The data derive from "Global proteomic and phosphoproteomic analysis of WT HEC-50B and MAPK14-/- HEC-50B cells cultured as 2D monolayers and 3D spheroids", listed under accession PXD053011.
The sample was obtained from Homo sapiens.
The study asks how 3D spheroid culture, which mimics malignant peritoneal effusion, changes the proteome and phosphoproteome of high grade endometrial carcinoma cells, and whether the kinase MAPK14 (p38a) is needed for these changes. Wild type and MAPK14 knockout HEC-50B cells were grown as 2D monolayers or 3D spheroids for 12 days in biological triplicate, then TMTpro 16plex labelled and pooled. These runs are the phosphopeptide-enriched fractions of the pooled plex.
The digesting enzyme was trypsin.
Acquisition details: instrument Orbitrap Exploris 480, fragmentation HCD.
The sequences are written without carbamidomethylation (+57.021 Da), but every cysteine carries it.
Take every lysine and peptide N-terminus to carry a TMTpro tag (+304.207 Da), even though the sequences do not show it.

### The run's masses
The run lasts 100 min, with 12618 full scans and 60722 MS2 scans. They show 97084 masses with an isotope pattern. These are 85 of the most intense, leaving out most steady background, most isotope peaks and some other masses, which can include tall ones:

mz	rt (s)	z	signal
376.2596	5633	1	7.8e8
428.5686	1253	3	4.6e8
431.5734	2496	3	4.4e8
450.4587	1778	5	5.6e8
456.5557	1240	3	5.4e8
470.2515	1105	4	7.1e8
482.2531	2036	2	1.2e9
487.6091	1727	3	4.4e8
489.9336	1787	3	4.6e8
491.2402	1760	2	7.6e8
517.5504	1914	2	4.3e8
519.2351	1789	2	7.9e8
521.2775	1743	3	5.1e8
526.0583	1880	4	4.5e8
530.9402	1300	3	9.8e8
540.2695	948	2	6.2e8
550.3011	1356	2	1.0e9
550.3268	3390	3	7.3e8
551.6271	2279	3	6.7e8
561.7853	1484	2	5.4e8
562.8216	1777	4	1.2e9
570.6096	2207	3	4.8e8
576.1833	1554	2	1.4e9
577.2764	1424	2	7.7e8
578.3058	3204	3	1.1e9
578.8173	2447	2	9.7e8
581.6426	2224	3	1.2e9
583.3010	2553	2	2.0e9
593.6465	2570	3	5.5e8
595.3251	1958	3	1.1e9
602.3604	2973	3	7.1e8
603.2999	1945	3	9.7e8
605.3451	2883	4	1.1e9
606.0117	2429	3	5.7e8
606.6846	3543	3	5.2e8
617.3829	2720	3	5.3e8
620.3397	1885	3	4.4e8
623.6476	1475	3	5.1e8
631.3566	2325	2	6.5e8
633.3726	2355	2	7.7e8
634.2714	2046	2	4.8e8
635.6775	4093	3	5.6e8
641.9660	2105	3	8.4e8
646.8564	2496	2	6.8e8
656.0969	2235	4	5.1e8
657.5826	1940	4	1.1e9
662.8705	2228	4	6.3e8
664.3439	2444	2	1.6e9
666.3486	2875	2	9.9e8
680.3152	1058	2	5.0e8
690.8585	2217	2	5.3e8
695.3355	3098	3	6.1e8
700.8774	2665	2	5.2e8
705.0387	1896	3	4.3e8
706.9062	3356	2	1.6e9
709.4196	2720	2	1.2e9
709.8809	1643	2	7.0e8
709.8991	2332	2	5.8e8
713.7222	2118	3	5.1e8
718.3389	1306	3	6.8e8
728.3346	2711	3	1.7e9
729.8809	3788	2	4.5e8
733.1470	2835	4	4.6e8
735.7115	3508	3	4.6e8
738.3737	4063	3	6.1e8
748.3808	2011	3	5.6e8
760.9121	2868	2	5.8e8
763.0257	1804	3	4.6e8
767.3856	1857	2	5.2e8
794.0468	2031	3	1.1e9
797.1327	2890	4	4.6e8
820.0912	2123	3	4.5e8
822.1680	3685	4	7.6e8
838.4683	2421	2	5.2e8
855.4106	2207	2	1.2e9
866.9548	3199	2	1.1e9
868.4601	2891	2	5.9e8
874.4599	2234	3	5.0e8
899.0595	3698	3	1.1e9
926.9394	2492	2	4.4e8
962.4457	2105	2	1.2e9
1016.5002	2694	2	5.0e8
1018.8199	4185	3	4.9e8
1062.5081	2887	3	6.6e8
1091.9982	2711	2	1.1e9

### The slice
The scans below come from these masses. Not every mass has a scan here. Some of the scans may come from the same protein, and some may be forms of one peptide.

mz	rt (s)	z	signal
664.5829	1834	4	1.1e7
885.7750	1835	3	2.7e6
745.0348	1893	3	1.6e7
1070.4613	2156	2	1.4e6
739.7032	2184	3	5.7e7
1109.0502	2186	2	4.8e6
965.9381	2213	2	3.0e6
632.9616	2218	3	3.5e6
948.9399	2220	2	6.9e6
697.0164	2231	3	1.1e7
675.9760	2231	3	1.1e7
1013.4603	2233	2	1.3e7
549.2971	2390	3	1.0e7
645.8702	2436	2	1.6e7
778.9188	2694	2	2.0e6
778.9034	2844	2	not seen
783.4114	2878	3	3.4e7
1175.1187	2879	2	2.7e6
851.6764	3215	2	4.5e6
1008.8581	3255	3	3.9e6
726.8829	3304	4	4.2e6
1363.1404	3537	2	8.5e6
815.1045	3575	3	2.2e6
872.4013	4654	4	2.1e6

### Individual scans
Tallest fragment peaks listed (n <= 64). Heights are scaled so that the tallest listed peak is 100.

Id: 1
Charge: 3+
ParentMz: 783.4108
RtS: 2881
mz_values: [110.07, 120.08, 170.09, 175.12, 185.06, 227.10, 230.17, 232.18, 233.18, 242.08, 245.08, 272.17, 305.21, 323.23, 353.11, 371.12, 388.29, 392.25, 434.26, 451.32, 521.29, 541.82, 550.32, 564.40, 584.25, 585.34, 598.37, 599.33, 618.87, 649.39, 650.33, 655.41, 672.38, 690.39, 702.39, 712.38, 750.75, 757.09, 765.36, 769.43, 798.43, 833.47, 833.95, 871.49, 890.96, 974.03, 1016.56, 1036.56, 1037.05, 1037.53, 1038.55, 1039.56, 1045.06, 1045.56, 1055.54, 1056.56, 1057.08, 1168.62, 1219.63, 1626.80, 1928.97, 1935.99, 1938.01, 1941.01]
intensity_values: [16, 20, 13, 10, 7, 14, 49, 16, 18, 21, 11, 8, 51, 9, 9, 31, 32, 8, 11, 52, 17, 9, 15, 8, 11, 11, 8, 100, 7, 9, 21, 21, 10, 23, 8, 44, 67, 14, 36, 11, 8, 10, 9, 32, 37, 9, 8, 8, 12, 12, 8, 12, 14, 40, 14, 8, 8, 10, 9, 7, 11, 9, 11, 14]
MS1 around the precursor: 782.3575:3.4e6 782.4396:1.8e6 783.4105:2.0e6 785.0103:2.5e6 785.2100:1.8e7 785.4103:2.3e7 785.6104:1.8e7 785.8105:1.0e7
Plausible peptides:
1) SEEKIS[+79.9663]DSEGFK - 99%
Fragment annotation:
451.32: y1 +K
655.41: y3 +GF
871.49: y5 +SE
392.25: b1 +S
521.29: b2 +E
650.33: b3 +E
541.82: b4^2+ +K
598.37: b5^2+ +I
1055.54: y7-H3PO4
1168.62: y8-H3PO4
690.39: b7-H3PO4^2+
798.43: b9-H3PO4^2+
750.75: precursor-H3PO4^3+
120.08: immonium F
305.21: cleaved tag

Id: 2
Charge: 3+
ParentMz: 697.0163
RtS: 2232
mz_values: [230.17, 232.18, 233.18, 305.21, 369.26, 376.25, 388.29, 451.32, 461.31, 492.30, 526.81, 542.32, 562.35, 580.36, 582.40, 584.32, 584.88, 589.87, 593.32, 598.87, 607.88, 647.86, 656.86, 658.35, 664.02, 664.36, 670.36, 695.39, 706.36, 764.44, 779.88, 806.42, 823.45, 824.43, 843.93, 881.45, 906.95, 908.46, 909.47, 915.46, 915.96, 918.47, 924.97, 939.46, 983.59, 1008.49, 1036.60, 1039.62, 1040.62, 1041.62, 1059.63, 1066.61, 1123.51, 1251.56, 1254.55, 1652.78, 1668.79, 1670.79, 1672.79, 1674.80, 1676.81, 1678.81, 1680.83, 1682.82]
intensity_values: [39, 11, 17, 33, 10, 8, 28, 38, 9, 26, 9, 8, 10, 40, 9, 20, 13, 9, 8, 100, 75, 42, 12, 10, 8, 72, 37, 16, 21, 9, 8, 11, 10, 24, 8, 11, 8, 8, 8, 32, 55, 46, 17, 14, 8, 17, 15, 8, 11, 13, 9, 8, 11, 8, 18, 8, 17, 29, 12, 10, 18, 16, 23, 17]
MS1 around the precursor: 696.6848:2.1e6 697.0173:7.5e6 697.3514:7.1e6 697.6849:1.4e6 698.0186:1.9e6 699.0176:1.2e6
Plausible peptides:
1) KMDS[+79.9663]DEDEK - 99%
Fragment annotation:
451.32: y1 +K
580.36: y2 +E
695.39: y3 +D
824.43: y4 +E
939.46: y5 +D
369.26: b1^2+ +K
983.59: b3 +MD
492.30: b3^2+
562.35: y2-H2O
806.42: y4-H2O
1008.49: y6-H3PO4
1123.51: y7-H3PO4
1254.55: y8-H3PO4
526.81: b4-H3PO4^2+
584.32: b5-H3PO4^2+
706.36: b7-H3PO4^2+
664.36: precursor-H3PO4^3+
305.21: cleaved tag

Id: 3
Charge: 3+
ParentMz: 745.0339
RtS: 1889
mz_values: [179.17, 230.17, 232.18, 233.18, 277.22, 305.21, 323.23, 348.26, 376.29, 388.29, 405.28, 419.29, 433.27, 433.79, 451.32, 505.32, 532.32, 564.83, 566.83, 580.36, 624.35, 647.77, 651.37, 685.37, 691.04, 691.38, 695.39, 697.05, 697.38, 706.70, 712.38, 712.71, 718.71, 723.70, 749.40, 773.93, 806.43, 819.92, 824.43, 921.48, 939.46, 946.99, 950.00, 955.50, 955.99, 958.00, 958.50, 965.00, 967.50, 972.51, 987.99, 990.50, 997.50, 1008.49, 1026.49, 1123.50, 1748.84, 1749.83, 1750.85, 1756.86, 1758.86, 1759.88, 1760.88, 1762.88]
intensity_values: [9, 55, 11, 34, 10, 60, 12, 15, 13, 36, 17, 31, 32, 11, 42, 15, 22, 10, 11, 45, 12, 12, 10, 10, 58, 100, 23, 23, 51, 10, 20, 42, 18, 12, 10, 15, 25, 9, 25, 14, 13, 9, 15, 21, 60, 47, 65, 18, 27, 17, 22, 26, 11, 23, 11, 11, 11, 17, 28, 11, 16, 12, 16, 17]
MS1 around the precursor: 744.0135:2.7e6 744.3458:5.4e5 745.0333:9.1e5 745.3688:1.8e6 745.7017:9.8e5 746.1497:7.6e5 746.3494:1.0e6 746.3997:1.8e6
Against scan 2, this peptide measures about 144.05 Da heavier. The peaks in common include scan 2's y1, y2, y3, y4 and y5.
Plausible peptides:
1) QKM[+15.9949]DS[+79.9663]DEDEK - 99%
Fragment annotation:
451.32: y1 +K
580.36: y2 +E
695.39: y3 +D
824.43: y4 +E
939.46: y5 +D
433.27: b1 +Q
806.43: y4-H2O
1008.49: y6-H3PO4
1123.50: y7-H3PO4
405.28: a1
712.38: precursor-H3PO4^3+
723.70: precursor-CH4SO^3+
305.21: cleaved tag
712.71: precursor-H3PO4^3+ 13C

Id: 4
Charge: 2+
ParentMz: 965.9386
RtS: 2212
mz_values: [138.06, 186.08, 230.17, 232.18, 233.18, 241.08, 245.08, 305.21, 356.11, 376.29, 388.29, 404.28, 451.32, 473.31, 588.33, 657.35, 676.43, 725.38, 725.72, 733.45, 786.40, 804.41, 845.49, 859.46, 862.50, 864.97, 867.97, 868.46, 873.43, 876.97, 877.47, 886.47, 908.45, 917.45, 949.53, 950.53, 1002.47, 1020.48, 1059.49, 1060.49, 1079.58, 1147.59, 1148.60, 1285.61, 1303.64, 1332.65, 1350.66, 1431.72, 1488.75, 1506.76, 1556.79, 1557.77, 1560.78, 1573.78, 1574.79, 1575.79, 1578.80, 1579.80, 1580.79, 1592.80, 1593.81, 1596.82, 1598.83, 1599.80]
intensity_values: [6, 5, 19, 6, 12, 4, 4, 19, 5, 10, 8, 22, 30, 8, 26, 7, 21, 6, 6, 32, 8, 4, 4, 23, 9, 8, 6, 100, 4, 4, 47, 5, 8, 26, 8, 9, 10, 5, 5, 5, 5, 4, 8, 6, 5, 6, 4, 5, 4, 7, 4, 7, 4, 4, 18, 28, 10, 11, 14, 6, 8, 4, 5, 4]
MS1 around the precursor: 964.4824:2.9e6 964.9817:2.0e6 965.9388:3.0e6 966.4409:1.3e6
Plausible peptides:
1) VS[+79.9663]DS[+79.9663]ESEGPQK - 55%
2) VS[+79.9663]DSES[+79.9663]EGPQK - 45%
Fragment annotation (first sequence):
451.32: y1 +K
676.43: y3 +PQ
733.45: y4 +G
862.50: y5 +E
949.53: y6 +S
404.28: b1 +V
1147.59: y8-H3PO4
473.31: b2-H3PO4
588.33: b3-H3PO4
376.29: a1
305.21: cleaved tag
950.53: y6 13C

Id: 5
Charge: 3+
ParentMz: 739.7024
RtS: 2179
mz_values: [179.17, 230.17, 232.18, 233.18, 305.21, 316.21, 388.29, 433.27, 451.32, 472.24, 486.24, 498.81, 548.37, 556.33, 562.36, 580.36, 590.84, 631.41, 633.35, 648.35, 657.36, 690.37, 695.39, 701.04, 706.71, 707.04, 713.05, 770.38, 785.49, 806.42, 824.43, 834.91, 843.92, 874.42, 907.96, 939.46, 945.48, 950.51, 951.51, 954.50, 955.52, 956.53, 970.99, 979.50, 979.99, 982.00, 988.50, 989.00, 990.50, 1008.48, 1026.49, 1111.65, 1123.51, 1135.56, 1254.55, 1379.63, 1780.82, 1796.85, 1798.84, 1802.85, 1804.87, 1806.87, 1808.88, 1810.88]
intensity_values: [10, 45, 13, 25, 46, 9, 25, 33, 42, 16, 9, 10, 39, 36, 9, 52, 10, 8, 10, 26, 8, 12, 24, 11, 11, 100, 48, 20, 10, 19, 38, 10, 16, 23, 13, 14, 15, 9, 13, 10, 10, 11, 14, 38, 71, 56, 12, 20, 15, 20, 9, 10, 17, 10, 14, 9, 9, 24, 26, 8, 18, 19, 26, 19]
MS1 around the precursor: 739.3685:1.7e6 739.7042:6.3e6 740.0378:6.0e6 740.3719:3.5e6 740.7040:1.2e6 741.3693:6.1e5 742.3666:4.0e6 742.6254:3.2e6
Compared with scan 3, the neutral mass is about 15.99 Da lighter. Shared peaks include that scan's b1, y1, y2, y3, y4 and y5.
Plausible peptides:
1) QKMDS[+79.9663]DEDEK - 99%
Fragment annotation:
451.32: y1 +K
580.36: y2 +E
695.39: y3 +D
824.43: y4 +E
939.46: y5 +D
433.27: b1 +Q
498.81: b3^2+ +KM
1111.65: b4 +D
556.33: b4^2+
806.42: y4-H2O
1008.48: y6-H3PO4
1123.51: y7-H3PO4
1254.55: y8-H3PO4
590.84: b5-H3PO4^2+
648.35: b6-H3PO4^2+
770.38: b8-H3PO4^2+
834.91: b9-H3PO4^2+
707.04: precursor-H3PO4^3+
305.21: cleaved tag

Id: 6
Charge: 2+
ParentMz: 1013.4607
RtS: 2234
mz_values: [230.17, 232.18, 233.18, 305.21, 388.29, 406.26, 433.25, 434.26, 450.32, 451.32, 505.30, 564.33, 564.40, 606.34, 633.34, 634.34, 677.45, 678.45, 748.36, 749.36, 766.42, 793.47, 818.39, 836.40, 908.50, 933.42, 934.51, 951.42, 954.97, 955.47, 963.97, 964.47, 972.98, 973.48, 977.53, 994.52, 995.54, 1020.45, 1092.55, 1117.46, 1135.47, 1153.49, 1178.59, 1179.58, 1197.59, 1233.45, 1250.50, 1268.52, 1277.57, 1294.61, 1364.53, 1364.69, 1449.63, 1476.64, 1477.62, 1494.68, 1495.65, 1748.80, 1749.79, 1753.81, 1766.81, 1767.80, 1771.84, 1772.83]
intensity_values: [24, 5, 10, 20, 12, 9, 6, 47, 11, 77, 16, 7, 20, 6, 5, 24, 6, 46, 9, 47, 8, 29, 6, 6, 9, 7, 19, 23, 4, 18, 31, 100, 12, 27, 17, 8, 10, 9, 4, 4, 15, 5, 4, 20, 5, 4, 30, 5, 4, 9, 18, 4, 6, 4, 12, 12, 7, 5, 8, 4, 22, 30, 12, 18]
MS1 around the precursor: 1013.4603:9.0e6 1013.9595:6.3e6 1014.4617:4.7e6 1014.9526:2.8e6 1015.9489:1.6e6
Plausible peptides:
1) EAEDSDS[+79.9663]DDNIK - 99%
Fragment annotation:
451.32: y1 +K
564.40: y2 +I
678.45: y3 +N
793.47: y4 +D
908.50: y5 +D
434.26: b1 +E
505.30: b2 +A
634.34: b3 +E
749.36: b4 +D
836.40: b5 +S
951.42: b6 +D
1233.45: b8 +S[+79.9663]D
977.53: y6-H3PO4
1092.55: y7-H3PO4
1179.58: y8-H3PO4
1294.61: y9-H3PO4
1494.68: y11-H3PO4
818.39: b5-H2O
933.42: b6-H2O
1020.45: b7-H3PO4
1135.47: b8-H3PO4
1250.50: b9-H3PO4
1477.62: b11-H3PO4
406.26: a1
606.34: a3
964.47: precursor-H3PO4^2+
305.21: cleaved tag

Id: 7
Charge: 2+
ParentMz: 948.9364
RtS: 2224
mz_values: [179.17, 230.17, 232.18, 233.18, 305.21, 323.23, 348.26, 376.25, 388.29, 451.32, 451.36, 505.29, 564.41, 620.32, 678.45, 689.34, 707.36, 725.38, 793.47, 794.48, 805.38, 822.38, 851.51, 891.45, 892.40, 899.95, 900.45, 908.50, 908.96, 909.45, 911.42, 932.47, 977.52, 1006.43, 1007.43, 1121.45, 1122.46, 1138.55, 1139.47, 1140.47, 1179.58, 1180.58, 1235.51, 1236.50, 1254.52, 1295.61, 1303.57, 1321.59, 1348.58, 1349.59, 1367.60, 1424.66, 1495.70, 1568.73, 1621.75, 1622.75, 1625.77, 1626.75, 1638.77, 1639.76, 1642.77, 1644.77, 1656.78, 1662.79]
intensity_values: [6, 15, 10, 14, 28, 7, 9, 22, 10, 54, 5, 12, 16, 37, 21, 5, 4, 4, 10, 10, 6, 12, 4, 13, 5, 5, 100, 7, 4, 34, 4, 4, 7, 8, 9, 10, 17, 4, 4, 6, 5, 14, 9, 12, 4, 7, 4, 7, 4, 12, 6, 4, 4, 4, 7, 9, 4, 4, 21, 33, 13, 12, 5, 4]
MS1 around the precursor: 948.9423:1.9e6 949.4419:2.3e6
Against scan 6, this peptide measures about 129.05 Da lighter. The peaks in common include that scan's y1, y2, y3, y4 and y5. Moved by the same mass: scan 6's b2 to 376.25 (b1 here), b3 to 505.29 (b2 here), b4 to 620.32 (b3 here), b5 to 707.36 (b4 here), b6 to 822.38 (b5 here).
Plausible peptides:
1) AEDSDS[+79.9663]DDNIK - 99%
Fragment annotation:
451.32: y1 +K
564.41: y2 +I
678.45: y3 +N
793.47: y4 +D
908.50: y5 +D
376.25: b1 +A
505.29: b2 +E
620.32: b3 +D
707.36: b4 +S
822.38: b5 +D
977.52: y6-H3PO4
1179.58: y8-H3PO4
689.34: b4-H2O
1006.43: b7-H3PO4
1121.45: b8-H3PO4
1235.51: b9-H3PO4
1348.58: b10-H3PO4
348.26: a1
899.95: precursor-H3PO4^2+
305.21: cleaved tag
794.48: y4 13C
1007.43: b7-H3PO4 13C
1236.50: b9-H3PO4 13C

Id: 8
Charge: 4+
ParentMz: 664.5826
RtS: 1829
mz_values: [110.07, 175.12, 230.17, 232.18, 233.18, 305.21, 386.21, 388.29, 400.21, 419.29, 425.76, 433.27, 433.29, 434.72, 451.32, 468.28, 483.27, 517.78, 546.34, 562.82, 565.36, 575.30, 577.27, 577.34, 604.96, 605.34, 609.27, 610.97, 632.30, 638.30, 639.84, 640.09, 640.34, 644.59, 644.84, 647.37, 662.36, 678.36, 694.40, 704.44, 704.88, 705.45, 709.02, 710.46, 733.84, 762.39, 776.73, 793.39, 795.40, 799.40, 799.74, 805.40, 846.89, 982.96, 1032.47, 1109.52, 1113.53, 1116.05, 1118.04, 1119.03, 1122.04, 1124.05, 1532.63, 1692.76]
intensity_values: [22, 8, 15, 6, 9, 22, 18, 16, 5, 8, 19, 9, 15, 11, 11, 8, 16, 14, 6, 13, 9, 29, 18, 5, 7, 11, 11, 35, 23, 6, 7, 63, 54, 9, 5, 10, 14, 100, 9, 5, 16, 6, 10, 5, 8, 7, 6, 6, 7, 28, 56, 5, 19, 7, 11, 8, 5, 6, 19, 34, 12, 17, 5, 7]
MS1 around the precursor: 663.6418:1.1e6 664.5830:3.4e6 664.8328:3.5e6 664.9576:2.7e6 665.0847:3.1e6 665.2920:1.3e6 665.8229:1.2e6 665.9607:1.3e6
Plausible peptides:
1) QKPESDDDS[+79.9663]DRENK - 99%
Fragment annotation:
451.32: y1 +K
565.36: y2 +N
694.40: y3 +E
425.76: y4^2+ +R
483.27: y5^2+ +D
433.27: b1 +Q
433.29: b2^2+ +K
546.34: b4^2+ +PE
647.37: b6^2+ +SD
704.88: b7^2+ +D
762.39: b8^2+ +D
517.78: y6-H3PO4^2+
575.30: y7-H3PO4^2+
733.84: y10-H3PO4^2+
1692.76: y12-H3PO4
846.89: y12-H3PO4^2+
640.09: precursor-H3PO4^4+
305.21: cleaved tag
640.34: precursor-H3PO4^4+ 13C

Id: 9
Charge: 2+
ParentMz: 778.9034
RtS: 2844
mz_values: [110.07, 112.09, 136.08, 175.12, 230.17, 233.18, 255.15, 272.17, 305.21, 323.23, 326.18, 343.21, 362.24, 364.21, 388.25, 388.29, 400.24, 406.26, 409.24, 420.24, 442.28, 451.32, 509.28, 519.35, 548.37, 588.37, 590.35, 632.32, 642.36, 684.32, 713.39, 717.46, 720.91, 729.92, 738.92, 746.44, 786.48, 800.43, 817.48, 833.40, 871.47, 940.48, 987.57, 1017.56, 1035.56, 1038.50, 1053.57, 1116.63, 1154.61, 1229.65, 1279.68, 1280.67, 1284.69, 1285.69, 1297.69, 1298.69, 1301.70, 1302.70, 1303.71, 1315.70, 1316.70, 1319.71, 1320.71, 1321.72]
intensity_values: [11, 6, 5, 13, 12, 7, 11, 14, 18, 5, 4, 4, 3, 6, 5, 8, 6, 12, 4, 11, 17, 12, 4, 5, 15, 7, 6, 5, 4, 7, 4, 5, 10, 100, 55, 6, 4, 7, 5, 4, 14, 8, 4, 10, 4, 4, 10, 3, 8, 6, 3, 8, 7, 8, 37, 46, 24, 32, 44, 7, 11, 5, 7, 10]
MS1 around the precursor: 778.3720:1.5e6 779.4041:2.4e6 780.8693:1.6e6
Plausible peptides:
1) TLS[+79.9663]ASAAEVAPR - 99%
Fragment annotation:
175.12: y1 +R
272.17: y2 +P
343.21: y3 +A
442.28: y4 +V
642.36: y6 +AE
713.39: y7 +A
800.43: y8 +S
871.47: y9 +A
406.26: b1 +T
519.35: b2 +L
255.15: y2-NH3
326.18: y3-NH3
940.48: y10-H3PO4
1053.57: y11-H3PO4
588.37: b3-H3PO4
746.44: b5-H3PO4
817.48: b6-H3PO4
1017.56: b8-H3PO4
1116.63: b9-H3PO4
729.92: precursor-H3PO4^2+
112.09: immonium R-NH3
305.21: cleaved tag

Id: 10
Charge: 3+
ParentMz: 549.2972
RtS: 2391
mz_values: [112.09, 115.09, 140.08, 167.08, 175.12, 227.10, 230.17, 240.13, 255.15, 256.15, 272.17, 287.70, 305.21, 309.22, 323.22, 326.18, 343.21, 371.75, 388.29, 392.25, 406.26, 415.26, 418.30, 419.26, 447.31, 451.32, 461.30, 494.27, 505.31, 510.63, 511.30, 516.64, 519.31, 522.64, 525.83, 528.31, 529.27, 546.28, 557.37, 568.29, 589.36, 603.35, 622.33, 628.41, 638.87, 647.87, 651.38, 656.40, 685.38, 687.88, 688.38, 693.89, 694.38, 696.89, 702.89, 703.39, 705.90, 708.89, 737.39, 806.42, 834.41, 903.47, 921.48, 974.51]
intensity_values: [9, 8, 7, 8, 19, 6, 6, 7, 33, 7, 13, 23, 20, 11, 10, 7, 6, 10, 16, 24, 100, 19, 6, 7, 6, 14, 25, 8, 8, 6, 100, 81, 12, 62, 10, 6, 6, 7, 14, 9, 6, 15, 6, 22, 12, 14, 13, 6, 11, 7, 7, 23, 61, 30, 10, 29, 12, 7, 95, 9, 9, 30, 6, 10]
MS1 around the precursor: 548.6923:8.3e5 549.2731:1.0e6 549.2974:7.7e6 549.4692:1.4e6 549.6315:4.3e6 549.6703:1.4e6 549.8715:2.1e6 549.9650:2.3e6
Plausible peptides:
1) LRAPS[+79.9663]PEPAAPR - 99%
Fragment annotation:
175.12: y1 +R
272.17: y2 +P
343.21: y3 +A
511.30: y5 +PA
256.15: y5^2+
737.39: y7 +PE
418.30: b1 +L
287.70: b2^2+ +R
323.22: b3^2+ +A
371.75: b4^2+ +P
568.29: b7^2+ +S[+79.9663]PE
255.15: y2-NH3
326.18: y3-NH3
494.27: y5-NH3
622.33: y6-H2O
806.42: y8-H3PO4
903.47: y9-H3PO4
974.51: y10-H3PO4
557.37: b2-NH3
628.41: b3-NH3
406.26: b5-H3PO4^2+
519.31: b7-H3PO4^2+
603.35: b9-H3PO4^2+
638.87: b10-H3PO4^2+
516.64: precursor-H3PO4^3+
227.10: internal PE
240.13: internal PAA
112.09: immonium R-NH3
305.21: cleaved tag

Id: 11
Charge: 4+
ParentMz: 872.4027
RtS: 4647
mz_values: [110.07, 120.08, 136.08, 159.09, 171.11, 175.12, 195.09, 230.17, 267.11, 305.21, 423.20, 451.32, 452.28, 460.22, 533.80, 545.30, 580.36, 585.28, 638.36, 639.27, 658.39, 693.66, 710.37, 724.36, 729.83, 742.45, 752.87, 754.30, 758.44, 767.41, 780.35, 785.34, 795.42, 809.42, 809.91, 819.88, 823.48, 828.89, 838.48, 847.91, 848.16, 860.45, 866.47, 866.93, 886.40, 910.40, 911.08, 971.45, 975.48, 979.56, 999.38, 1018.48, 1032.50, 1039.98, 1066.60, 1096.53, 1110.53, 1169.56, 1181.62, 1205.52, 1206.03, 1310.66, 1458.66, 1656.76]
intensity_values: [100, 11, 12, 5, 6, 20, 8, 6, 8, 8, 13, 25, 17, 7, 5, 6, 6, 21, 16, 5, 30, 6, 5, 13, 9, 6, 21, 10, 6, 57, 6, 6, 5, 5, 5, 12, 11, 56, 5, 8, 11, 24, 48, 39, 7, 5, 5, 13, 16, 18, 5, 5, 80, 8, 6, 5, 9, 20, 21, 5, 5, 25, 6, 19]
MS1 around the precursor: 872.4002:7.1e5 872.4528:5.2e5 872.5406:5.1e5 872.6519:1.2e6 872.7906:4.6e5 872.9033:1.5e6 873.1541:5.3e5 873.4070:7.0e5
Plausible peptides:
1) FWEVISDEHGIDPTGS[+79.9663]YHGDSDLQLER - 98%
Fragment annotation:
175.12: y1 +R
545.30: y4 +QLE
658.39: y5 +L
860.45: y7 +SD
975.48: y8 +D
1032.50: y9 +G
1169.56: y10 +H
585.28: y10^2+
452.28: b1 +F
638.36: b2 +W
767.41: b3 +E
866.47: b4 +V
979.56: b5 +I
1066.60: b6 +S
1181.62: b7 +D
1310.66: b8 +E
724.36: b9^2+ +H
752.87: b10^2+ +G
809.42: b11^2+ +I
866.93: b12^2+ +D
1458.66: y13-H3PO4
729.83: y13-H3PO4^2+
780.35: y14-H3PO4^2+
828.89: y15-H3PO4^2+
886.40: y16-H3PO4^2+
971.45: y18-H3PO4^2+
1039.98: y19-H3PO4^2+
1110.53: b17-H3PO4^2+
838.48: a4
847.91: precursor-H3PO4^4+
171.11: internal GI
195.09: internal HG
267.11: internal EH
423.20: internal HGID
110.07: immonium H
120.08: immonium F
136.08: immonium Y
159.09: immonium W
305.21: cleaved tag
848.16: precursor-H3PO4^4+ 13C

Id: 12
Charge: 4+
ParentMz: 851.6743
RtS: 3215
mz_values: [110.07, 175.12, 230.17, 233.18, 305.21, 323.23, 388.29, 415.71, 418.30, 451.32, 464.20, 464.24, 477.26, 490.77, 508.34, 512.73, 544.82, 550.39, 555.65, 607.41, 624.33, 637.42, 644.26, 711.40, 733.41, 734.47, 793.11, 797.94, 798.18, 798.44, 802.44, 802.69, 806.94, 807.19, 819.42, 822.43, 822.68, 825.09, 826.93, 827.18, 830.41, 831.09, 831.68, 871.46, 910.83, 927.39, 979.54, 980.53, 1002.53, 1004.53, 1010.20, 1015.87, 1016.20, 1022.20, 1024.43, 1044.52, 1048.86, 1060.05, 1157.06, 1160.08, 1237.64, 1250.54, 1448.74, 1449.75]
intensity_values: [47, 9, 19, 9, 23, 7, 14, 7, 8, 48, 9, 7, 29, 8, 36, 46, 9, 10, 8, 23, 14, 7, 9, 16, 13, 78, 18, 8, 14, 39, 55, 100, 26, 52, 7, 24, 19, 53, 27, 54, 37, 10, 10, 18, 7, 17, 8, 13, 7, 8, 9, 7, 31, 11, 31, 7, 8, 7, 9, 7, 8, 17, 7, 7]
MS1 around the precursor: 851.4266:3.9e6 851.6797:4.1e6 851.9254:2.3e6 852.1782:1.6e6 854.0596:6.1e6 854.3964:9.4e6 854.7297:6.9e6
Plausible peptides: unassigned

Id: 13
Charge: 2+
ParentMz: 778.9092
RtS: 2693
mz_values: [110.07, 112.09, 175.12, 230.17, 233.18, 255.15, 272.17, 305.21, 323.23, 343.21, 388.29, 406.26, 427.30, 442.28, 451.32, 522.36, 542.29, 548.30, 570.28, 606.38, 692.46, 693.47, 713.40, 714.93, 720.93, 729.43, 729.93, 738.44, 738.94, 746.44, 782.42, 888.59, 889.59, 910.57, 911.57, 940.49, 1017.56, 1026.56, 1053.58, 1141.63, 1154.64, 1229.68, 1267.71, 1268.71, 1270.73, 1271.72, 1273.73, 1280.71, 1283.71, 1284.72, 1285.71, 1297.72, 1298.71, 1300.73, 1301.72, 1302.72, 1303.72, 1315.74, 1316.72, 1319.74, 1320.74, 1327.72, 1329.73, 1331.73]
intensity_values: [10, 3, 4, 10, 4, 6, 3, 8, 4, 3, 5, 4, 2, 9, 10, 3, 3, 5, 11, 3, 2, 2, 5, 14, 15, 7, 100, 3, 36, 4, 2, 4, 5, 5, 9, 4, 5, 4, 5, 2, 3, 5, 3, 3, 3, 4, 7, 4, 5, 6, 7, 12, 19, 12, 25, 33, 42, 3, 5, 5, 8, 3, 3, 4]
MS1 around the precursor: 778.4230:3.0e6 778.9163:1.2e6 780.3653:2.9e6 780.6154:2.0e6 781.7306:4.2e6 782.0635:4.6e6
Same precursor as scan 9, but 3 min earlier. A modification may sit on another residue here, which would move the fragments between the two sites. Recurring here: that scan's b1, y1, y2, y3, y4 and y7.
Plausible peptides:
1) TLSAS[+79.9663]AAEVAPR - 90%
Fragment annotation:
175.12: y1 +R
272.17: y2 +P
343.21: y3 +A
442.28: y4 +V
713.40: y7 +AAE
406.26: b1 +T
606.38: b3 +LS
255.15: y2-NH3
782.42: y8-H3PO4
940.49: y10-H3PO4
1053.58: y11-H3PO4
746.44: b5-H3PO4
1017.56: b8-H3PO4
1284.72: b11-H3PO4
112.09: immonium R-NH3
305.21: cleaved tag
1285.71: b11-H3PO4 13C

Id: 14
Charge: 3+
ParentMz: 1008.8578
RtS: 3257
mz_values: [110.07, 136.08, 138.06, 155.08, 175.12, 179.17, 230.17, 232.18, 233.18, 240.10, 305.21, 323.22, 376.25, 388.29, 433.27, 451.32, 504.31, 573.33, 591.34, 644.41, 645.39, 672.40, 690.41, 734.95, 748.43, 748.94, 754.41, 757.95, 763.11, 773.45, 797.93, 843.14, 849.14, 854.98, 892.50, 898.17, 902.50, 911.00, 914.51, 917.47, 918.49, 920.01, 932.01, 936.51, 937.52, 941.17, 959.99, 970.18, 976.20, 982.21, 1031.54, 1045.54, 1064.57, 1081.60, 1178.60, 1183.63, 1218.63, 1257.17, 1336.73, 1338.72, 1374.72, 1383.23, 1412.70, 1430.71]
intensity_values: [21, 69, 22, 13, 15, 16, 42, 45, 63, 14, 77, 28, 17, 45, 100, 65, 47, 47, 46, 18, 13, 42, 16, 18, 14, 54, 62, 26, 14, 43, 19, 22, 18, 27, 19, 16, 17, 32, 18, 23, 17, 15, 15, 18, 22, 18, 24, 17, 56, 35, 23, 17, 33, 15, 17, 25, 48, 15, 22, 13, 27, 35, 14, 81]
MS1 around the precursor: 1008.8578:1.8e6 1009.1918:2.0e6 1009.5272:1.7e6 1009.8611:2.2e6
Plausible peptides:
1) QASVT[+79.9663]YQKPDKQEEFYA - 98%
Fragment annotation:
1218.63: y7
1430.71: y9 +PD
932.01: y10^2+ +K
433.27: b1 +Q
504.31: b2 +A
591.34: b3 +S
690.41: b4 +V
797.93: b8^2+
1412.70: y9-H2O
573.33: b3-H2O
672.40: b4-H2O
773.45: b5-H3PO4
936.51: b6-H3PO4
1064.57: b7-H3PO4
748.94: b8-H3PO4^2+
854.98: b10-H3PO4^2+
976.20: precursor-H3PO4^3+
645.39: internal KPD
902.50: internal PDKQE
1031.54: internal PDKQEE
136.08: immonium Y
305.21: cleaved tag
937.52: b6-H3PO4 13C

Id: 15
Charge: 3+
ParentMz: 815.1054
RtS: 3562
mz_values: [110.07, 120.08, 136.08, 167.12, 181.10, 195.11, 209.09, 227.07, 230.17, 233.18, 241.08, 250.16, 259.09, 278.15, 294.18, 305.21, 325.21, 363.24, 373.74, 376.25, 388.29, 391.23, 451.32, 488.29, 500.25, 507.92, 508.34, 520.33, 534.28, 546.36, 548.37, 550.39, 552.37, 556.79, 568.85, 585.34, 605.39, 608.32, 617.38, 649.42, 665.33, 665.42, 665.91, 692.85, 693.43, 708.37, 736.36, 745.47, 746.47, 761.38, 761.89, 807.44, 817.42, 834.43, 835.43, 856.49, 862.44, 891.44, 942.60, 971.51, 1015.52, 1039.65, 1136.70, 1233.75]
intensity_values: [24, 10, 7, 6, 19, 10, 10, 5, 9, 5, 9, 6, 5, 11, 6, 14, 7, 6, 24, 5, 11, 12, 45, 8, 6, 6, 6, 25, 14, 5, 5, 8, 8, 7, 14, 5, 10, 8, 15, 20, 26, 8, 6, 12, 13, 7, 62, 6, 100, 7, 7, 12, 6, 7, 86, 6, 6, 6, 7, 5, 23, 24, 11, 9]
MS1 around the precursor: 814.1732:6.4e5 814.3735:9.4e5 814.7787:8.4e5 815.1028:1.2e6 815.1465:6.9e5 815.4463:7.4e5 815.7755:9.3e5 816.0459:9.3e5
Plausible peptides:
1) NDMAVPT[+79.9663]PPPPPVPPTK - 99%
Fragment annotation:
451.32: y1 +K
552.37: y2 +T
649.42: y3 +P
325.21: y3^2+
746.47: y4 +P
373.74: y4^2+
942.60: y6 +PV
1039.65: y7 +P
520.33: y7^2+
1136.70: y8 +P
568.85: y8^2+
1233.75: y9 +P
617.38: y9^2+
665.91: y10^2+ +P
534.28: b2 +ND
736.36: b4 +MA
835.43: b5 +V
817.42: b5-H2O
1015.52: b7-H3PO4
708.37: a4
807.44: a5
167.12: internal PP-CO
195.11: internal PP
294.18: internal PPV
391.23: internal PPPV
488.29: internal PPPPV
585.34: internal PPPPPV
305.21: cleaved tag

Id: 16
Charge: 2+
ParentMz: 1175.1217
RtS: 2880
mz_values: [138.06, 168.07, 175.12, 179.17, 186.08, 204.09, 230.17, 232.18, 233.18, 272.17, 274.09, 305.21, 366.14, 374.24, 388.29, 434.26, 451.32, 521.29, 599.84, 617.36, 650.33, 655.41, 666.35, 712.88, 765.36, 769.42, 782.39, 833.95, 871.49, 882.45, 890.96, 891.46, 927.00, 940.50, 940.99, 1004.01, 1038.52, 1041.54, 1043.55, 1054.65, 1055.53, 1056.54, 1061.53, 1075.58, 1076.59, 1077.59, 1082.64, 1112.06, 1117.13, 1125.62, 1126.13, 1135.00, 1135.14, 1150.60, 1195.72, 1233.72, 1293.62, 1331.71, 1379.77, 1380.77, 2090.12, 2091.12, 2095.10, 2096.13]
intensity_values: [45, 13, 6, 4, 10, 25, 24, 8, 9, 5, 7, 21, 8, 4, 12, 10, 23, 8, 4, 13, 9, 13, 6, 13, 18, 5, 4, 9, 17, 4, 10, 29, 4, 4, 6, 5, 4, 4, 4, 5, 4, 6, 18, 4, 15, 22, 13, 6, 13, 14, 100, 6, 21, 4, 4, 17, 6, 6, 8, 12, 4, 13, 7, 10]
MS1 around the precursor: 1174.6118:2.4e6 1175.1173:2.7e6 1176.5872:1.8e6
Plausible peptides:
1) SEEKIS[+79.9663]DSEGFK picked at isotope +1 - 85%
Fragment annotation:
451.32: y1 +K
655.41: y3 +GF
871.49: y5 +SE
521.29: b2 +SE
650.33: b3 +E
1082.64: b4 +K
1195.72: b5 +I
1055.53: y7-H3PO4
1379.77: b7-H3PO4
1054.65: a4
1125.62: precursor-H3PO4^2+
305.21: cleaved tag
1056.54: y7-H3PO4 13C
1126.13: precursor-H3PO4^2+ 13C
1380.77: b7-H3PO4 13C

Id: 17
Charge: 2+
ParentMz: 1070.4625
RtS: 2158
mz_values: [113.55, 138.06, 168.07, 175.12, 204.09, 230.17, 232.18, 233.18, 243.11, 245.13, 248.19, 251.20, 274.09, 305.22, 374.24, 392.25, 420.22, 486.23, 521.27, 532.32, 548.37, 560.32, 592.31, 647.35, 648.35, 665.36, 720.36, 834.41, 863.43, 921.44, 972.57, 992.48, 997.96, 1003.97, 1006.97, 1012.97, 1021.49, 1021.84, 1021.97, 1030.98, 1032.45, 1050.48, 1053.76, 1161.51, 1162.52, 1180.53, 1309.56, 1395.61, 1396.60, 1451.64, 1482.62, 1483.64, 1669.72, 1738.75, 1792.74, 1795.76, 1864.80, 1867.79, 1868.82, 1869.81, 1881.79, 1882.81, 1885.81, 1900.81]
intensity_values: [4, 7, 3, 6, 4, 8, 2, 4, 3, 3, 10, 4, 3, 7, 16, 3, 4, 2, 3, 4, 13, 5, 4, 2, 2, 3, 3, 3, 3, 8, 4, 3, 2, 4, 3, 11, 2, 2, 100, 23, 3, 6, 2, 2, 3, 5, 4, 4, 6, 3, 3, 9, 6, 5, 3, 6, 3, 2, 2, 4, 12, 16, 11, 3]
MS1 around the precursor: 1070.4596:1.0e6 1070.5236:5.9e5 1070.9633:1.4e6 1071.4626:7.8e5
Plausible peptides:
1) S[+79.9663]WSSEEESNQATGTSR - 80%
2) SWS[+79.9663]SEEESNQATGTSR - 10%
3) SWSS[+79.9663]EEESNQATGTSR - 10%
Fragment annotation (first sequence):
175.12: y1 +R
420.22: y4 +GTS
521.27: y5 +T
592.31: y6 +A
720.36: y7 +Q
834.41: y8 +N
921.44: y9 +S
1050.48: y10 +E
1395.61: y13 +SEE
1482.62: y14 +S
245.13: y2-NH3
1161.51: y11-H2O
560.32: b2-H3PO4
647.35: b3-H3PO4
863.43: b5-H3PO4
305.22: cleaved tag
1162.52: y11-H2O 13C
1396.60: y13 13C

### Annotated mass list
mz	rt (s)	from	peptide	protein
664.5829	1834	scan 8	QKPESDDDS[+79.9663]DRENK	IWS1
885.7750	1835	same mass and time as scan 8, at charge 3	QKPESDDDS[+79.9663]DRENK	IWS1
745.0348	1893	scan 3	QKM[+15.9949]DS[+79.9663]DEDEK	IWS1
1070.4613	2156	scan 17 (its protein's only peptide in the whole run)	S[+79.9663]WSSEEESNQATGTSR (site uncertain)	FBH1 (rests on one peptide)
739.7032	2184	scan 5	QKMDS[+79.9663]DEDEK	IWS1
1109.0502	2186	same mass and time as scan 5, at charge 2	QKMDS[+79.9663]DEDEK	IWS1
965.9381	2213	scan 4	VS[+79.9663]DS[+79.9663]ESEGPQK (site uncertain)	IWS1
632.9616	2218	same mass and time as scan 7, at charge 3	AEDSDS[+79.9663]DDNIK	IWS1
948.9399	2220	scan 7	AEDSDS[+79.9663]DDNIK	IWS1
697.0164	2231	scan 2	KMDS[+79.9663]DEDEK	IWS1
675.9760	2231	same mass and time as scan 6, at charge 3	EAEDSDS[+79.9663]DDNIK	IWS1
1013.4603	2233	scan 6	EAEDSDS[+79.9663]DDNIK	IWS1
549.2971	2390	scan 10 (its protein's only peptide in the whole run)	LRAPS[+79.9663]PEPAAPR	BCL3 (rests on one peptide)
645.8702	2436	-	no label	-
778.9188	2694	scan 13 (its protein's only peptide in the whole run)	TLSAS[+79.9663]AAEVAPR	PTPN21 (rests on one peptide)
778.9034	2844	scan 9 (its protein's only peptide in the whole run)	TLS[+79.9663]ASAAEVAPR	PTPN21 (rests on one peptide)
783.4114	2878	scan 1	SEEKIS[+79.9663]DSEGFK	SFPQ
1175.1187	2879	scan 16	SEEKIS[+79.9663]DSEGFK picked at isotope +1	SFPQ
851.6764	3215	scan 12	no label	-
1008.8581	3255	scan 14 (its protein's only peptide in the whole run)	QASVT[+79.9663]YQKPDKQEEFYA	SDC3 (rests on one peptide)
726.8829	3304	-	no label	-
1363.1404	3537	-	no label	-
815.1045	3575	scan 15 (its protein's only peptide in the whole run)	NDMAVPT[+79.9663]PPPPPVPPTK	MED15 (rests on one peptide)
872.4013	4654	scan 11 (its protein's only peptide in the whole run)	FWEVISDEHGIDPTGS[+79.9663]YHGDSDLQLER	TUBB2B (or a close relative) (rests on one peptide)

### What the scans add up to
- Scans 2, 3, 4, 5, 6, 7 and 8: 6 peptides of Protein IWS1 homolog (IWS1, Q96ST2). These scans cover residues 299-309, 325-338, 373-382 and 507-518 of its 819 residues.